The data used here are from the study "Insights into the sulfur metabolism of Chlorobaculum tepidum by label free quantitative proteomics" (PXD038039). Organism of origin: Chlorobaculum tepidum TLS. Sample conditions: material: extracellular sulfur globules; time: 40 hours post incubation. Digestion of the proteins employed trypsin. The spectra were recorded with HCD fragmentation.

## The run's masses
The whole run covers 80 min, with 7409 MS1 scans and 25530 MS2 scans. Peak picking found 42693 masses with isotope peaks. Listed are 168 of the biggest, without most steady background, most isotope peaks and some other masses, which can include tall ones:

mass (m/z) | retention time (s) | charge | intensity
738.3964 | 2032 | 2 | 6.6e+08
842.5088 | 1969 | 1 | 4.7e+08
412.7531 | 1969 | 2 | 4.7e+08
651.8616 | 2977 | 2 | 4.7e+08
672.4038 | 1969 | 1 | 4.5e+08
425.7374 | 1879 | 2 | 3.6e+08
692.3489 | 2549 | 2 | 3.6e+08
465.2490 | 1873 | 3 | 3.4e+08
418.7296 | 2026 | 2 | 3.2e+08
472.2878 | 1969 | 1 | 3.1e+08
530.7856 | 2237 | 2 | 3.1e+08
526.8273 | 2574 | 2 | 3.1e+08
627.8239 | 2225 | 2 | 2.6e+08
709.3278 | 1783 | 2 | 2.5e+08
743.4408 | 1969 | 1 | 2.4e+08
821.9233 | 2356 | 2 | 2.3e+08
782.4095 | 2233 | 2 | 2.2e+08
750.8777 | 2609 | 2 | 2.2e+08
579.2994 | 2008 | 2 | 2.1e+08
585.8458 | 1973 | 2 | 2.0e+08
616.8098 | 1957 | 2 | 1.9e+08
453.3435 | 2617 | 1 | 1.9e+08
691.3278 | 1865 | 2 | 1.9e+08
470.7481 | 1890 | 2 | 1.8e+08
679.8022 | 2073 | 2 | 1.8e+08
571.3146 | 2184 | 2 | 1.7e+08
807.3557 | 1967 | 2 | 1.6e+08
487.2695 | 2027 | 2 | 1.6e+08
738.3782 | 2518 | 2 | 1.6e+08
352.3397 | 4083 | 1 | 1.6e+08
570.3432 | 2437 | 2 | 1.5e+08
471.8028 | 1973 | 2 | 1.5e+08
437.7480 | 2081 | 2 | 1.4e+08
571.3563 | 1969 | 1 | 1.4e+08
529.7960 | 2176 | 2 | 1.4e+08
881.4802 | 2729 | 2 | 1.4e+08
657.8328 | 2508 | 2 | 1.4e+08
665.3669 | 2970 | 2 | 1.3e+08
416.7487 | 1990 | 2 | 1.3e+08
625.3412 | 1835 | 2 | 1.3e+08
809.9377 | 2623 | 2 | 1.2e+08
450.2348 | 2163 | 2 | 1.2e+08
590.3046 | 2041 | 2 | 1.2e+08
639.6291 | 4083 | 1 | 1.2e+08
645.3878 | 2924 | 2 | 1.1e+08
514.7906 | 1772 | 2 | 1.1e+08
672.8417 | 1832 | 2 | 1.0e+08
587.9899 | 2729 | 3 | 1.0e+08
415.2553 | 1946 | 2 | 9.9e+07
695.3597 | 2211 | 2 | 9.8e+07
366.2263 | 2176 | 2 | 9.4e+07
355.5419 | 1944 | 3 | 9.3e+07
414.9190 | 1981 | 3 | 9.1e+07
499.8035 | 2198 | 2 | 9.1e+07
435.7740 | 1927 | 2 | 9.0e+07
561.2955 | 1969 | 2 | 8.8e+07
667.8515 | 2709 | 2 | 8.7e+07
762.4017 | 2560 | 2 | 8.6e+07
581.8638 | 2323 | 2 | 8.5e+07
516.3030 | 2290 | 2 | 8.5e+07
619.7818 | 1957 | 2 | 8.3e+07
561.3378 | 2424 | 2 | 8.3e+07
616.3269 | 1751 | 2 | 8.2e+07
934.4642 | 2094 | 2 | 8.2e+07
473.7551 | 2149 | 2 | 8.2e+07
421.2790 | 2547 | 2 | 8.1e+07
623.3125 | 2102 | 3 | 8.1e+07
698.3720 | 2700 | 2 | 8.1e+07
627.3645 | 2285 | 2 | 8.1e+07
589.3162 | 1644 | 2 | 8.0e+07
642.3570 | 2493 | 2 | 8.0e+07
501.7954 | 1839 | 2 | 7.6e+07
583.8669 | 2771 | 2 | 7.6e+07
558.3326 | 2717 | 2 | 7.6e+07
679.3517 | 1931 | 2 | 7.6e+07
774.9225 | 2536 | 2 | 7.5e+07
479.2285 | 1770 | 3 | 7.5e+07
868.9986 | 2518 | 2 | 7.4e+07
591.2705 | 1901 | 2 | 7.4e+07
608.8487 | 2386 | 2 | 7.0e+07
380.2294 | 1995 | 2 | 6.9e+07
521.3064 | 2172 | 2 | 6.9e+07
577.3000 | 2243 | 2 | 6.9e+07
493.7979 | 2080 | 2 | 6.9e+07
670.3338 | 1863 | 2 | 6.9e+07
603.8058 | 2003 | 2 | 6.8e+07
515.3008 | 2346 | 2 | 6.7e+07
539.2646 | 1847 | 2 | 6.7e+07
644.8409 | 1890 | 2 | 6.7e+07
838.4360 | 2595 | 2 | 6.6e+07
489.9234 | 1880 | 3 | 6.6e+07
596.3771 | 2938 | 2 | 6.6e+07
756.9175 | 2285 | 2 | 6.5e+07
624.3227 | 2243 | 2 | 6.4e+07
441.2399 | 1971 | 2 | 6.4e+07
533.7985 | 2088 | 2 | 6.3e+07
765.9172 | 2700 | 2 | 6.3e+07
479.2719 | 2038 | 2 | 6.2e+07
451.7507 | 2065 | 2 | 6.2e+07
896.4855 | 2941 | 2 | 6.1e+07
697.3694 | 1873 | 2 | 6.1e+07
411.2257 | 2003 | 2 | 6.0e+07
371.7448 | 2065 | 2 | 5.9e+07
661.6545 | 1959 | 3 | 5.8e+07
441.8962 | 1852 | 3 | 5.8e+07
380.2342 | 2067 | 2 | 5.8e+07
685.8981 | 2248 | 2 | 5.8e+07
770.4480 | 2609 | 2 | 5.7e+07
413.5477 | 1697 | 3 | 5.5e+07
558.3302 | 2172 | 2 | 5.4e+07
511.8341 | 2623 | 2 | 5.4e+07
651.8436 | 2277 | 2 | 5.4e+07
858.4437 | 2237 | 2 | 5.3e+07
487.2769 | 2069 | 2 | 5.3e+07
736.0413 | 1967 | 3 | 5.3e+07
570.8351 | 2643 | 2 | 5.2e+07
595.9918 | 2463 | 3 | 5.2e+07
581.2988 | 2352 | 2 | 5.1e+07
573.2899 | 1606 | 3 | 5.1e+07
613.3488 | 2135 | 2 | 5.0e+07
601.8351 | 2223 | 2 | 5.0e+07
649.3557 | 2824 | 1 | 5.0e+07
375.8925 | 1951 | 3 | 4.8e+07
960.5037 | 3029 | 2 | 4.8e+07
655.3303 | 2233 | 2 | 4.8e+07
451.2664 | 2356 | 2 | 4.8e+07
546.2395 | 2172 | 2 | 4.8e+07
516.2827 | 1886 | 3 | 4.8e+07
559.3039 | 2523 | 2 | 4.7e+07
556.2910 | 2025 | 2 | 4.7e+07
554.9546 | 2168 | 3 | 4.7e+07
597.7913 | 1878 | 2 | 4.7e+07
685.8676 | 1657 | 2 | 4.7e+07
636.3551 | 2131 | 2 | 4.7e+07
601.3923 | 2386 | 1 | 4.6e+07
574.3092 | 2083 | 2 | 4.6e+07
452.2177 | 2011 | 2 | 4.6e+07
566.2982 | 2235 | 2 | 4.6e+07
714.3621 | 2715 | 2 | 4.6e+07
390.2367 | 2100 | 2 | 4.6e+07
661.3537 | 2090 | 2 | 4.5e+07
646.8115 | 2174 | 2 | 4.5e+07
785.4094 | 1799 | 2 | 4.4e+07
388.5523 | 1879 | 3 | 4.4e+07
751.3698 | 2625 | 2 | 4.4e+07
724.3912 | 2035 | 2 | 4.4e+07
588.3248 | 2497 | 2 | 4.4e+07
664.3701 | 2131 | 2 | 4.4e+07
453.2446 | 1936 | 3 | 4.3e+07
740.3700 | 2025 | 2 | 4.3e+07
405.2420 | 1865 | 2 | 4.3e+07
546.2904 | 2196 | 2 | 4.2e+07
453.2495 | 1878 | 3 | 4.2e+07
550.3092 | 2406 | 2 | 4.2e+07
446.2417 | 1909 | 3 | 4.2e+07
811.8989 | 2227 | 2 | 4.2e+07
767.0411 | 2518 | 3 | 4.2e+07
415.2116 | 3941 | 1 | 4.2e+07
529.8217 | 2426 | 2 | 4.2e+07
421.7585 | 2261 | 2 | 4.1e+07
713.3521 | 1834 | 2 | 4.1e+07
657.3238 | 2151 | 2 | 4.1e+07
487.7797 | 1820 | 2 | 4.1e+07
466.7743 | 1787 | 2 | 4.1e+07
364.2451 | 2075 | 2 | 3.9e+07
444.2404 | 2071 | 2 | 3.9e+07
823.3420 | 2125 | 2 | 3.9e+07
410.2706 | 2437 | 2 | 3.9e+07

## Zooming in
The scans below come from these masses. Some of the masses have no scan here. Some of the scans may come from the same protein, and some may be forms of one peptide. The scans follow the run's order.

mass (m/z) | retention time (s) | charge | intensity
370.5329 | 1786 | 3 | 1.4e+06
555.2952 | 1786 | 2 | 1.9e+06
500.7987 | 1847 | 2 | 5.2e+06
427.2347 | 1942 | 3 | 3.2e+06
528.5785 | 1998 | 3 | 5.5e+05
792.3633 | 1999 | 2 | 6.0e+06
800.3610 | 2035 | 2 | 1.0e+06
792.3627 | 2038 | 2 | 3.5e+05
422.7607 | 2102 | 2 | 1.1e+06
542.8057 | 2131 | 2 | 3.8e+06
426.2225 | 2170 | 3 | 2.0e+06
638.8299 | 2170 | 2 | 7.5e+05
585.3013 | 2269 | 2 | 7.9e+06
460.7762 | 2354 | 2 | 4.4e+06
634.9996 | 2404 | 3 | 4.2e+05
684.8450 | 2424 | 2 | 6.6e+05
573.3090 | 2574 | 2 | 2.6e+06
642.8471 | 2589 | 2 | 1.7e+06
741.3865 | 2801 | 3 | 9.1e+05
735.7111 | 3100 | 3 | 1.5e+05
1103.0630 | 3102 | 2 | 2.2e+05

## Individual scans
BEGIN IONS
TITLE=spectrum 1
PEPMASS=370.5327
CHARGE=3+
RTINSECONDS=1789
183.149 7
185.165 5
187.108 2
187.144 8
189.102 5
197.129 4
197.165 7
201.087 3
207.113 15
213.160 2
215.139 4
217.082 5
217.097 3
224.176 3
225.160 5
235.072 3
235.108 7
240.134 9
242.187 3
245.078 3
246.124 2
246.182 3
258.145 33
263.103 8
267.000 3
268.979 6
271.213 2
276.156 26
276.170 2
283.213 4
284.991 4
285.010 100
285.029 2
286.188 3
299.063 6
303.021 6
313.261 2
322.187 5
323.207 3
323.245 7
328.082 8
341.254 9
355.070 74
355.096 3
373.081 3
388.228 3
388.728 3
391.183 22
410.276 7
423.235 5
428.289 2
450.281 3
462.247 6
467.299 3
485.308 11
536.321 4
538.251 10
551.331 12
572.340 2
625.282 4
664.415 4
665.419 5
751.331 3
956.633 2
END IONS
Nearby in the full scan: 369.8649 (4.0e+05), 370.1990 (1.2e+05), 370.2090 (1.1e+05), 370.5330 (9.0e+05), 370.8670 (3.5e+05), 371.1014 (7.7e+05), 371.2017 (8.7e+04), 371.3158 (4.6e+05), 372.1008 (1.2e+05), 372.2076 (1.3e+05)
Likeliest peptide: KLVSGSFDEK [0.99]
From: WD-repeat family protein (CT1986, Q8KB12)
Explained peaks:
b2-H2O: 224.176
b2-NH3: 225.160
b2: 242.187
y2-H2O: 258.145
y2: 276.156
a3: 313.261
b3-H2O: 323.245
b3: 341.254
y3: 391.183
b4-H2O: 410.276
b4: 428.289
b5-H2O: 467.299
b5: 485.308
y4: 538.251
b6: 572.340
y5: 625.282
y7-H2O: 751.331

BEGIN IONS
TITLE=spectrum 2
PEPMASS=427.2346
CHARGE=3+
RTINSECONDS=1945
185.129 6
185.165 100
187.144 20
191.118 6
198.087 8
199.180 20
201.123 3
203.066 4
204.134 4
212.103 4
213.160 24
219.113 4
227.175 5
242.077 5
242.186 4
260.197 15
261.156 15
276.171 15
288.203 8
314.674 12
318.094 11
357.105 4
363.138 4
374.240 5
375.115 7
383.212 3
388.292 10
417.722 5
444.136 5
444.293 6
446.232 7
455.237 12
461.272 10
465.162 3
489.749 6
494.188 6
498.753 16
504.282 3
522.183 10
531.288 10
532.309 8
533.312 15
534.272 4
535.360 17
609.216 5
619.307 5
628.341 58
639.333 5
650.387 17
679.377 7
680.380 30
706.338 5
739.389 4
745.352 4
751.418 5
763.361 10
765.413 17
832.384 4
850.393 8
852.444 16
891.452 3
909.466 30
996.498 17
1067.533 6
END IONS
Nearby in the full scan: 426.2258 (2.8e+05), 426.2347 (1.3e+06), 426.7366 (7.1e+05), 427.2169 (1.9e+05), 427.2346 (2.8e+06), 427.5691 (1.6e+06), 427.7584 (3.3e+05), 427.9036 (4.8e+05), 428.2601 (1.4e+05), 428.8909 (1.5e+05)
Likeliest peptide: VIASGSDDFKIK [0.99]
From: WD-repeat family protein (CT1986, Q8KB12)
Explained peaks:
int IA: 185.129
a2: 185.165
int SD: 203.066
b2: 213.160
y2-H2O: 242.186
y2: 260.197
int FK: 276.171
int SDD: 318.094
int GSDD: 375.115
y6++: 383.212
y3: 388.292
y7-H2O++: 417.722
y8-H2O++: 446.232
y8++: 455.237
int SDDF: 465.162
y9-H2O++: 489.749
y9++: 498.753
int DFKI: 504.282
y10++: 534.272
y4: 535.360
y5: 650.387
y6: 765.413
y7: 852.444
y8-H2O: 891.452
y8: 909.466
y9: 996.498
y10: 1067.533

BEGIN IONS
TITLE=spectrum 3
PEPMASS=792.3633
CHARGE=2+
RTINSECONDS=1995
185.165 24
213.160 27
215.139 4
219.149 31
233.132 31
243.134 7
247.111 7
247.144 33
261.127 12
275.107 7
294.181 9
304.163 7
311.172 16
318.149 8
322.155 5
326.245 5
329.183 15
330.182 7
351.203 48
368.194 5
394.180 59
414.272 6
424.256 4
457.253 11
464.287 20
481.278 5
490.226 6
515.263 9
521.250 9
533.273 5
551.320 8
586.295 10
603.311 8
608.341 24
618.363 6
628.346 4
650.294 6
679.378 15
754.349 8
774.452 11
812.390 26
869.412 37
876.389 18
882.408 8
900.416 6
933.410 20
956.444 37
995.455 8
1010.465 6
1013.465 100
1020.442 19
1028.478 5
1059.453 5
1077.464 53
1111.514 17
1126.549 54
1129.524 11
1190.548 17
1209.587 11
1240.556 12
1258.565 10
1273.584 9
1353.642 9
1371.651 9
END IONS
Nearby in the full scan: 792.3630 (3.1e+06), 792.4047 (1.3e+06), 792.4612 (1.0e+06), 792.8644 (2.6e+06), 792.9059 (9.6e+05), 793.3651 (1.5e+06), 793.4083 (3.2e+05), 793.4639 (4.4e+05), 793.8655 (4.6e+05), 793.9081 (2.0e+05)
Likeliest peptide: FVM[+15.9949]IGSGPEEAQM[+15.9949]R [0.99]
From: Glycosyl transferase (CT1882, Q8KBA7)
Explained peaks:
a2: 219.149
b2: 247.144
int M[+15.9949]IG: 318.149
y2: 322.155
b3-CH4SO: 330.182
b3: 394.180
y4-CH4SO: 457.253
y4: 521.250
y5-CH4SO: 586.295
y5: 650.294
y7-CH4SO: 812.390
y8-CH4SO: 869.412
y7: 876.389
y8: 933.410
y9-CH4SO: 956.444
y10-CH4SO: 1013.465
y9: 1020.442
y10-H2O: 1059.453
y10: 1077.464
y11-CH4SO: 1126.549
y11: 1190.548
y12-CH4SO: 1273.584

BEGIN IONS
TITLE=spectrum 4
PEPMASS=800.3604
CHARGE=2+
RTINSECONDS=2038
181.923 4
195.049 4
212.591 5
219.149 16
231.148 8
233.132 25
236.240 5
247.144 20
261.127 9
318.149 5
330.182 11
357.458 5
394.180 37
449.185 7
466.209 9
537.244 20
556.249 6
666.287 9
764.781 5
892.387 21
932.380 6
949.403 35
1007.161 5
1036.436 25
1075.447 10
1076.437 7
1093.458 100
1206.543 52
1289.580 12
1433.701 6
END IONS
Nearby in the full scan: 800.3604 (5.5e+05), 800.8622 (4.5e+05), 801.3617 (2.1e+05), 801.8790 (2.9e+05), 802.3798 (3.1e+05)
Compared with scan 3, this peptide measures about 15.99 Da heavier. Shared peaks include scan 3's b2 and b3. Shifted by that mass: that scan's y4 to 537.244, y5 to 666.287, y7 to 892.387, y8 to 949.403, y9 to 1036.436.
Likeliest peptide: FVM[+15.9949]IGSGPEEAQM[+31.9898]R [0.85]
From: Glycosyl transferase (CT1882, Q8KBA7)
Explained peaks:
a2: 219.149
int M[+15.9949]I-CO: 233.132
b2: 247.144
int M[+15.9949]I: 261.127
int M[+15.9949]IG: 318.149
b3-CH4SO: 330.182
b3: 394.180
y3-NH3: 449.185
y3: 466.209
y4: 537.244
y5: 666.287
y7: 892.387
y8-NH3: 932.380
y8: 949.403
y9: 1036.436
y10-H2O: 1075.447
y10-NH3: 1076.437
y10: 1093.458
y11: 1206.543
y12-CH4SO: 1289.580

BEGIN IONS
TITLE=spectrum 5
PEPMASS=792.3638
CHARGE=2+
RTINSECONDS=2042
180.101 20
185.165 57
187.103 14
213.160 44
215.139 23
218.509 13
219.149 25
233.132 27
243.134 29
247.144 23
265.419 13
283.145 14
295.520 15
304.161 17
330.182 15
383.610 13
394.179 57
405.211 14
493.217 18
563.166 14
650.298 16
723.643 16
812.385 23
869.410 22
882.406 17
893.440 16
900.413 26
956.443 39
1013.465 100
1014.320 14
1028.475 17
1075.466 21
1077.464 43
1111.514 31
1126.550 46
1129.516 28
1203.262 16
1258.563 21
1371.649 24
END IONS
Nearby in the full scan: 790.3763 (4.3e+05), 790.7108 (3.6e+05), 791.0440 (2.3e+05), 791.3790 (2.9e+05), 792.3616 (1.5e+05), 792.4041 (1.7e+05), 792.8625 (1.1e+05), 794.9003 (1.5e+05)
The same precursor as scan 3. Recurring here: scan 3's b2, b3, y5 and y10.
Likeliest peptide: FVM[+15.9949]IGSGPEEAQM[+15.9949]R [0.90]
From: Glycosyl transferase (CT1882, Q8KBA7)
Explained peaks:
a2: 219.149
b2: 247.144
b3-CH4SO: 330.182
b3: 394.179
y5: 650.298
y7-CH4SO: 812.385
y8-CH4SO: 869.410
y9-CH4SO: 956.443
y10-CH4SO: 1013.465
y10: 1077.464
y11-CH4SO: 1126.550

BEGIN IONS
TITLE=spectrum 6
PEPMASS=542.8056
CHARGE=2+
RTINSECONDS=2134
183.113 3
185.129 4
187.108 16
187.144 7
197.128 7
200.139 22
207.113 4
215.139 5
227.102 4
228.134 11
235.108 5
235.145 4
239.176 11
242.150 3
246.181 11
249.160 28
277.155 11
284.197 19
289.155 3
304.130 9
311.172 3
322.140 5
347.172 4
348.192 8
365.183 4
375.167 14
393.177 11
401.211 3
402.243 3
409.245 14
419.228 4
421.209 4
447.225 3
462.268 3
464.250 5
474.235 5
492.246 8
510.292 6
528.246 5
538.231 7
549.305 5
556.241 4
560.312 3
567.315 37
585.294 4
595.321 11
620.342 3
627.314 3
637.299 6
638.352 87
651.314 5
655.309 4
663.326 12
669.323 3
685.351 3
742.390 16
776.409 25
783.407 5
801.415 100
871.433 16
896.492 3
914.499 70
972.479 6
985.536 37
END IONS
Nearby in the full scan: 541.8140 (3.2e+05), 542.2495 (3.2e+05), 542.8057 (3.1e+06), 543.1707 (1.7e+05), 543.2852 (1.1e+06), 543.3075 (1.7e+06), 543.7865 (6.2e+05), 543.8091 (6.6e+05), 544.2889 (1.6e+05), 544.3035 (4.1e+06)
Likeliest peptide: VALYAGTYVK [0.99]
From: Glycosyl transferase (CT1882, Q8KBA7)
Explained peaks:
int AL: 185.129
int YA-CO: 207.113
int YA: 235.108
y2: 246.181
int LY-CO: 249.160
int LY: 277.155
b3: 284.197
int GTY-H2O: 304.130
int GTY: 322.140
int ALY: 348.192
int YAGT: 393.177
y7++: 401.211
y3: 409.245
int ALYA: 419.228
int GTYV: 421.209
y4: 510.292
y5-H2O: 549.305
y5: 567.315
y6-H2O: 620.342
y6: 638.352
y7-H2O: 783.407
y7: 801.415
y8-H2O: 896.492
y8: 914.499
y9: 985.536
Another precursor seems to contribute: LTEFGTVYR (2+, m/z 543.29): b2 215.139, y5 595.321, y6 742.390, y7 871.433, y8 972.479

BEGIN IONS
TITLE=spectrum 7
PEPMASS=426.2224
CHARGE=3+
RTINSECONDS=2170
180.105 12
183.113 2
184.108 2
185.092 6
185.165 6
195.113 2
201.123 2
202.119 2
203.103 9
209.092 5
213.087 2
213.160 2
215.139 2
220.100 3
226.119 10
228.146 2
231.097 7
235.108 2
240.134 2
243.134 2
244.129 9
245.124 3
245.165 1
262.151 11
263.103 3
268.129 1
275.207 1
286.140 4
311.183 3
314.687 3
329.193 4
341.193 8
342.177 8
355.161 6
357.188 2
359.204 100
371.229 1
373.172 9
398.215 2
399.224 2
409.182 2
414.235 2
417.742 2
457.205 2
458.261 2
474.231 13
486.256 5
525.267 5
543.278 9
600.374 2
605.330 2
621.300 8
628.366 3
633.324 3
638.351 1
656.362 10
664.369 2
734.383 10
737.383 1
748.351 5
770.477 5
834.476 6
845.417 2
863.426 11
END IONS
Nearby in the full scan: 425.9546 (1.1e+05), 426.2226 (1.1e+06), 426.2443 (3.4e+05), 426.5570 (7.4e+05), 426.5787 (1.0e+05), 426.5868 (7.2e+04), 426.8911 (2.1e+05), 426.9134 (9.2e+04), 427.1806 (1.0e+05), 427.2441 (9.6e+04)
Likeliest peptide: GIDKELFDPSR [0.99]
From: Glycosyl transferase (CT1882, Q8KBA7)
Explained peaks:
y3++: 180.105
int PS: 185.092
int DP: 213.087
int EL-CO: 215.139
int FD-CO: 235.108
int EL: 243.134
int DK: 244.129
y2-NH3: 245.124
y2: 262.151
int FD: 263.103
b3-H2O: 268.129
b3: 286.140
y3-H2O: 341.193
y3-NH3: 342.177
int DKE-H2O: 355.161
y3: 359.204
int KEL: 371.229
int DKE: 373.172
b4: 414.235
y4-NH3: 457.205
y4: 474.231
int IDKE: 486.256
b5-H2O: 525.267
b5: 543.278
y5: 621.300
a6: 628.366
b6-H2O: 638.351
b6: 656.362
y6: 734.383
y7-H2O: 845.417
y7: 863.426

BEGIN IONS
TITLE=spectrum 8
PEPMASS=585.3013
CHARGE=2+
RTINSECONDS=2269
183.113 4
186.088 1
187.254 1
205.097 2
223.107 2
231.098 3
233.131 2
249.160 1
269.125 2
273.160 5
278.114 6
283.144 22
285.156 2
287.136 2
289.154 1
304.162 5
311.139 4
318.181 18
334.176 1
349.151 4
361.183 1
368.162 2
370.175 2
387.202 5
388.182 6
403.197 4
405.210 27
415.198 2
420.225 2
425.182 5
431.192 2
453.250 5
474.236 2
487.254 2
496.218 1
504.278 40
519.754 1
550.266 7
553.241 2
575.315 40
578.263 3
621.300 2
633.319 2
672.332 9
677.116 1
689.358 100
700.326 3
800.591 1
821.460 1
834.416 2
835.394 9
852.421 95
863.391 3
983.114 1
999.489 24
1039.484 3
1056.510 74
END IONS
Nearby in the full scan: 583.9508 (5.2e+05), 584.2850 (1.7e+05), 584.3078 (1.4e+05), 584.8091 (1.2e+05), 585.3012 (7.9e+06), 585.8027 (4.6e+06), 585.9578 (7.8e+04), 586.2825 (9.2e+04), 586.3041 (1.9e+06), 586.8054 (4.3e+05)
Likeliest peptide: LGFYNAVTER [0.99]
From: Glycosyl transferase (CT1882, Q8KBA7)
Explained peaks:
int NA: 186.088
int GF: 205.097
int TE: 231.098
int YN: 278.114
int FY-CO: 283.144
int NAV: 285.156
y2-NH3: 287.136
y2: 304.162
int FY: 311.139
b3: 318.181
int YNA: 349.151
int GFY: 368.162
y3-H2O: 387.202
y3-NH3: 388.182
y3: 405.210
int FYN: 425.182
y4-NH3: 487.254
int FYNA: 496.218
y4: 504.278
y9-H2O++: 519.754
y5: 575.315
b5-NH3: 578.263
y6-NH3: 672.332
y6: 689.358
y7-H2O: 834.416
y7-NH3: 835.394
y7: 852.421
y8: 999.489
y9-NH3: 1039.484
y9: 1056.510

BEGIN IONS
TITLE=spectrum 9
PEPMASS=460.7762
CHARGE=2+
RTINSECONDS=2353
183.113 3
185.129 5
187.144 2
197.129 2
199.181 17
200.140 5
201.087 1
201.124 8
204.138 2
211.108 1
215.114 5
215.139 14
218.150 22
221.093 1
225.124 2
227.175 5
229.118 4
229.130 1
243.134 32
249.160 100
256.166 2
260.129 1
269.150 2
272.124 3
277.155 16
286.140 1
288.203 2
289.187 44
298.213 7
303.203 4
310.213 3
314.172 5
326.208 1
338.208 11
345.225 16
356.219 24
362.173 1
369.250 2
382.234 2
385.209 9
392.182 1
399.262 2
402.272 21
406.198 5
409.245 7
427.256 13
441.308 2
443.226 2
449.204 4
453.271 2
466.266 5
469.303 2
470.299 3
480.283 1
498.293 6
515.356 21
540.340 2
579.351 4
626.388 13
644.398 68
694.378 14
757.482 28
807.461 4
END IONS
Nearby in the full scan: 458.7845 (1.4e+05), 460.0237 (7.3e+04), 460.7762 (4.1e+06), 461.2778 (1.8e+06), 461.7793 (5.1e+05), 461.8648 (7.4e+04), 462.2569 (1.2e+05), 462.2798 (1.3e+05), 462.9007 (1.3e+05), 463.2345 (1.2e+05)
Likeliest peptide: YLELIAAK [0.99]
From: Glycosyl transferase (CT1882, Q8KBA7)
Explained peaks:
int IA: 185.129
int LI-CO: 199.181
y2-H2O: 200.140
y2-NH3: 201.124
int LE-CO: 215.139
y2: 218.150
int LE-H2O: 225.124
int LI: 227.175
int LE: 243.134
a2: 249.160
int IAA: 256.166
b2: 277.155
y3: 289.187
int LIA: 298.213
int LEL-H2O: 338.208
int LEL: 356.219
int LIAA: 369.250
y4: 402.272
b3: 406.198
int ELIA: 427.256
int LELI: 469.303
y5: 515.356
y6-H2O: 626.388
y6: 644.398
y7: 757.482

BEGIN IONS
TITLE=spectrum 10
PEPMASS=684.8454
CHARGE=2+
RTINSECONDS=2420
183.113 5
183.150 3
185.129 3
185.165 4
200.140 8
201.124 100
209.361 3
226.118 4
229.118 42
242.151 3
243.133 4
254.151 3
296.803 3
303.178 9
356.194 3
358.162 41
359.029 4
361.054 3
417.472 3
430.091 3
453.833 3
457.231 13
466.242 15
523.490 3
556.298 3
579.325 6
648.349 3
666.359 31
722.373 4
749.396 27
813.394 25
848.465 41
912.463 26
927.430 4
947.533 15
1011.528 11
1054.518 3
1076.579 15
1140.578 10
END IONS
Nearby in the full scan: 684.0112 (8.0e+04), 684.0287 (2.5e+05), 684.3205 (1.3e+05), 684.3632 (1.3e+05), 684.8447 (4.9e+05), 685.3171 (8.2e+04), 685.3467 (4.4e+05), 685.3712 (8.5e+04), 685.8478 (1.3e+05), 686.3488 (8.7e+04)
Likeliest peptide: DIEVVM[+15.9949]SLYQR [0.99]
From: Glycosyl transferase (CT1882, Q8KBA7)
Explained peaks:
a2: 201.124
b2: 229.118
int IE: 243.133
y2: 303.178
b3: 358.162
b4: 457.231
y3: 466.242
b5: 556.298
y4: 579.325
y5-H2O: 648.349
y5: 666.359
y6-CH4SO: 749.396
y6: 813.394
y7-CH4SO: 848.465
y7: 912.463
y8-CH4SO: 947.533
y8: 1011.528
y9-CH4SO: 1076.579
y9: 1140.578

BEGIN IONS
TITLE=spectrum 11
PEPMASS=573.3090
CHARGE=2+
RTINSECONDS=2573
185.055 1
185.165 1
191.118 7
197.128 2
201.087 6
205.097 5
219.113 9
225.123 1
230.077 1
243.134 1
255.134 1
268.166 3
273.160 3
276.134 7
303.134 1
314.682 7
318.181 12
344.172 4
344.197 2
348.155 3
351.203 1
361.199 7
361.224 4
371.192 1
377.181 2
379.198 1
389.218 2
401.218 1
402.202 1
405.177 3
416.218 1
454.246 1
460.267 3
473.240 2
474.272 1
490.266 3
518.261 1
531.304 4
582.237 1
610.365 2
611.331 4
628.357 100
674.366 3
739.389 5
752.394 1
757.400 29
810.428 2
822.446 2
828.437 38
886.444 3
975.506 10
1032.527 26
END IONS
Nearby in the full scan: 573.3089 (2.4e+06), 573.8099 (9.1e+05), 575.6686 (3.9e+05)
Likeliest peptide: LGFAEPAVWR [0.99]
From: Glycosyl transferase (CT1882, Q8KBA7)
Explained peaks:
int FA-CO: 191.118
int AE: 201.087
int GF: 205.097
int FA: 219.113
int PAV: 268.166
int GFA: 276.134
y5++: 314.682
b3: 318.181
y2-NH3: 344.172
int FAE: 348.155
y2: 361.199
a4: 361.224
b4: 389.218
int GFAE: 405.177
int PAVW: 454.246
y3: 460.267
a5: 490.266
b5: 518.261
y4: 531.304
y5-NH3: 611.331
y5: 628.357
y6-H2O: 739.389
y6: 757.400
y7-H2O: 810.428
y7: 828.437
y8: 975.506
y9: 1032.527

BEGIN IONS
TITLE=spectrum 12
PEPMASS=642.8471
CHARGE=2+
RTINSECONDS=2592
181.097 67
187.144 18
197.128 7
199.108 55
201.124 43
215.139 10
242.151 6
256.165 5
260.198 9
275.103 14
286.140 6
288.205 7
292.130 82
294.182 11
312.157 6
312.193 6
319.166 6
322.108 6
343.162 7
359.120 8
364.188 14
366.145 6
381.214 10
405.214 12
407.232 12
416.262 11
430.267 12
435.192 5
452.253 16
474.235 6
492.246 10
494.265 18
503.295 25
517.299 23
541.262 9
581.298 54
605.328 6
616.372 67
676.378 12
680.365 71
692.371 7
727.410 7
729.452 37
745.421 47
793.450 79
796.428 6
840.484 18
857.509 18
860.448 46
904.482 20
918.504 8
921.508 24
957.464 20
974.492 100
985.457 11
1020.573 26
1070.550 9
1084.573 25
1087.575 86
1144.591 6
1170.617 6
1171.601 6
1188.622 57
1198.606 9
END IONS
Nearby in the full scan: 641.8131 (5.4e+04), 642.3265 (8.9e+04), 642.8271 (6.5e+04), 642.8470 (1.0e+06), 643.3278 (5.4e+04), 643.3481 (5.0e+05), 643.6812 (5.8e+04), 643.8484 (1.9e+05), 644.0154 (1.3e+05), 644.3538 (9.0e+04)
Likeliest peptide: SIYQLVSSM[+15.9949]IK [0.99]
From: Glycosyl transferase (CT1882, Q8KBA7)
Explained peaks:
b2: 201.124
y2: 260.198
int SSM[+15.9949]: 322.108
b3: 364.188
int IYQ: 405.214
y3: 407.232
y4-CH4SO: 430.267
int SSM[+15.9949]I: 435.192
y8-H2O++: 452.253
b4-H2O: 474.235
b4: 492.246
y4: 494.265
y5-CH4SO: 517.299
y5: 581.298
b5: 605.328
y6: 680.365
y7-CH4SO: 729.452
y7: 793.450
y8-CH4SO: 857.509
b8-H2O: 860.448
y8-NH3: 904.482
y8: 921.508
y9-CH4SO: 1020.573
y9: 1084.573

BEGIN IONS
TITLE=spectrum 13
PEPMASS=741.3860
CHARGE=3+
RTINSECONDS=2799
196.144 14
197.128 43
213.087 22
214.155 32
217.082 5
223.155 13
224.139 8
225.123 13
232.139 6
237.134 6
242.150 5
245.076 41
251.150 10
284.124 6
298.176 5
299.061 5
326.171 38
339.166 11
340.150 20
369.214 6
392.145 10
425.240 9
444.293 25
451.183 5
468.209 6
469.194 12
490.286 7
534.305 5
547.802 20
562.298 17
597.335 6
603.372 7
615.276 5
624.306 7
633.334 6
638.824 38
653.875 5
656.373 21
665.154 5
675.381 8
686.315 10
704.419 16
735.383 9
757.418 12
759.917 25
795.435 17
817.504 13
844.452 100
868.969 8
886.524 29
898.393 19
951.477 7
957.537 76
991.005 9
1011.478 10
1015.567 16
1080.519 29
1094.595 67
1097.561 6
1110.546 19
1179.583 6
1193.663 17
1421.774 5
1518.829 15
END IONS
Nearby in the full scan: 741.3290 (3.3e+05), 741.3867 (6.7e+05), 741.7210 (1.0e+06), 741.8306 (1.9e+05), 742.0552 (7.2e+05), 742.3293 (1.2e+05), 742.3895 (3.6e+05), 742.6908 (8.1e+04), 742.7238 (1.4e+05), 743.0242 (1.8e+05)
Likeliest peptide: QLDEFAPDIVHISTPDIVGR [0.99]
From: Glycosyl transferase (CT1882, Q8KBA7)
Explained peaks:
int PD: 213.087
a2: 214.155
int DE-CO: 217.082
int HI-CO: 223.155
b2-H2O: 224.139
b2-NH3: 225.123
y2: 232.139
int VH: 237.134
b2: 242.150
int DE: 245.076
int HI: 251.150
int APD: 284.124
int PDI: 326.171
b3-H2O: 339.166
b3-NH3: 340.150
int DEF: 392.145
int PDIV: 425.240
y4: 444.293
b4-H2O: 468.209
b4-NH3: 469.194
y10++: 547.802
int PDIVH: 562.298
y11++: 597.335
b5-H2O: 615.276
b11-H2O++: 624.306
y12++: 653.875
y6: 656.373
int PDIVHI: 675.381
b6-H2O: 686.315
precursor-H2O+++: 735.383
y7: 757.418
y14++: 759.917
y15++: 795.435
y8: 844.452
y16++: 868.969
b8-H2O: 898.393
y9: 957.537
y18++: 991.005
b9-H2O: 1011.478
y10: 1094.595
b10-H2O: 1110.546
y11: 1193.663
y13: 1421.774
y14: 1518.829

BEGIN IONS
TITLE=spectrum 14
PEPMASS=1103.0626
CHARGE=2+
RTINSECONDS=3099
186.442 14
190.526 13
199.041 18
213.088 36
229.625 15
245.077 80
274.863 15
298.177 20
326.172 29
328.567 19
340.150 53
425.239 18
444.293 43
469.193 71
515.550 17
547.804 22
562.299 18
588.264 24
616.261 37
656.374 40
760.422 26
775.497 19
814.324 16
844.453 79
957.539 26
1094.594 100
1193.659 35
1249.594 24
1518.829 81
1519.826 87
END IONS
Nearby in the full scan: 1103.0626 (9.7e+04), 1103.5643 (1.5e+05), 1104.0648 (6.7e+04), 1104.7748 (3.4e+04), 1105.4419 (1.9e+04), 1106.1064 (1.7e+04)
Relative to scan 13, this peptide measures about 17.03 Da lighter. The peaks in common include that scan's y4, y6, y8, y9, y10, y10++, y11 and y14.
Likeliest peptide: [-17.0265]-QLDEFAPDIVHISTPDIVGR [0.99]
From: Glycosyl transferase (CT1882, Q8KBA7)
Explained peaks:
int PD: 213.088
int DE: 245.077
int PDI: 326.172
b3: 340.150
int PDIV: 425.239
y4: 444.293
b4: 469.193
y10++: 547.804
int PDIVH: 562.299
a5: 588.264
b5: 616.261
y6: 656.374
y8: 844.453
y9: 957.539
y10: 1094.594
y11: 1193.659
y14: 1518.829
y14 isotope: 1519.826

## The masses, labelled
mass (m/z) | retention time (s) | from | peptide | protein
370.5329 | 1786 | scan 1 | KLVSGSFDEK | WD-repeat family protein (Q8KB12)
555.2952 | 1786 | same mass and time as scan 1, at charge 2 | KLVSGSFDEK | WD-repeat family protein (Q8KB12)
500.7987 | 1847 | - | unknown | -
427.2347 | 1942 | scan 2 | VIASGSDDFKIK | WD-repeat family protein (Q8KB12)
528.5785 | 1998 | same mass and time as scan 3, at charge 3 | FVM[+15.9949]IGSGPEEAQM[+15.9949]R | Glycosyl transferase (Q8KBA7)
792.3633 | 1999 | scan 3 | FVM[+15.9949]IGSGPEEAQM[+15.9949]R | Glycosyl transferase (Q8KBA7)
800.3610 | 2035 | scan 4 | FVM[+15.9949]IGSGPEEAQM[+31.9898]R | Glycosyl transferase (Q8KBA7)
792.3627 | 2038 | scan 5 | FVM[+15.9949]IGSGPEEAQM[+15.9949]R | Glycosyl transferase (Q8KBA7)
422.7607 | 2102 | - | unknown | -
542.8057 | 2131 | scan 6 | VALYAGTYVK | Glycosyl transferase (Q8KBA7)
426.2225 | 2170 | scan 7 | GIDKELFDPSR | Glycosyl transferase (Q8KBA7)
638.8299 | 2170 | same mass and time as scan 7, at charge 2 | GIDKELFDPSR | Glycosyl transferase (Q8KBA7)
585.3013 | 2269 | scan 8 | LGFYNAVTER | Glycosyl transferase (Q8KBA7)
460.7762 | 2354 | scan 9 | YLELIAAK | Glycosyl transferase (Q8KBA7)
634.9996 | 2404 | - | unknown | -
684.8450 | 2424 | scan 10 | DIEVVM[+15.9949]SLYQR | Glycosyl transferase (Q8KBA7)
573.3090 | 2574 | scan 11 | LGFAEPAVWR | Glycosyl transferase (Q8KBA7)
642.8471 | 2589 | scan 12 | SIYQLVSSM[+15.9949]IK | Glycosyl transferase (Q8KBA7)
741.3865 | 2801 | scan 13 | QLDEFAPDIVHISTPDIVGR | Glycosyl transferase (Q8KBA7)
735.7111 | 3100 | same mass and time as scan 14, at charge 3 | [-17.0265]-QLDEFAPDIVHISTPDIVGR | Glycosyl transferase (Q8KBA7)
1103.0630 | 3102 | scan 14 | [-17.0265]-QLDEFAPDIVHISTPDIVGR | Glycosyl transferase (Q8KBA7)

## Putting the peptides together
- Scans 1 and 2: 2 peptides of WD-repeat family protein (CT1986, Q8KB12). These scans cover residues 61-70 and 313-324 of its 329 residues.
- Scans 3, 4, 5, 6, 7, 8, 9, 10, 11, 12, 13 and 14: 9 peptides of Glycosyl transferase (CT1882, Q8KBA7). These scans cover residues 3-12, 20-30, 68-97, 127-136, 173-183, 211-221, 233-246 and 366-373 of its 376 residues.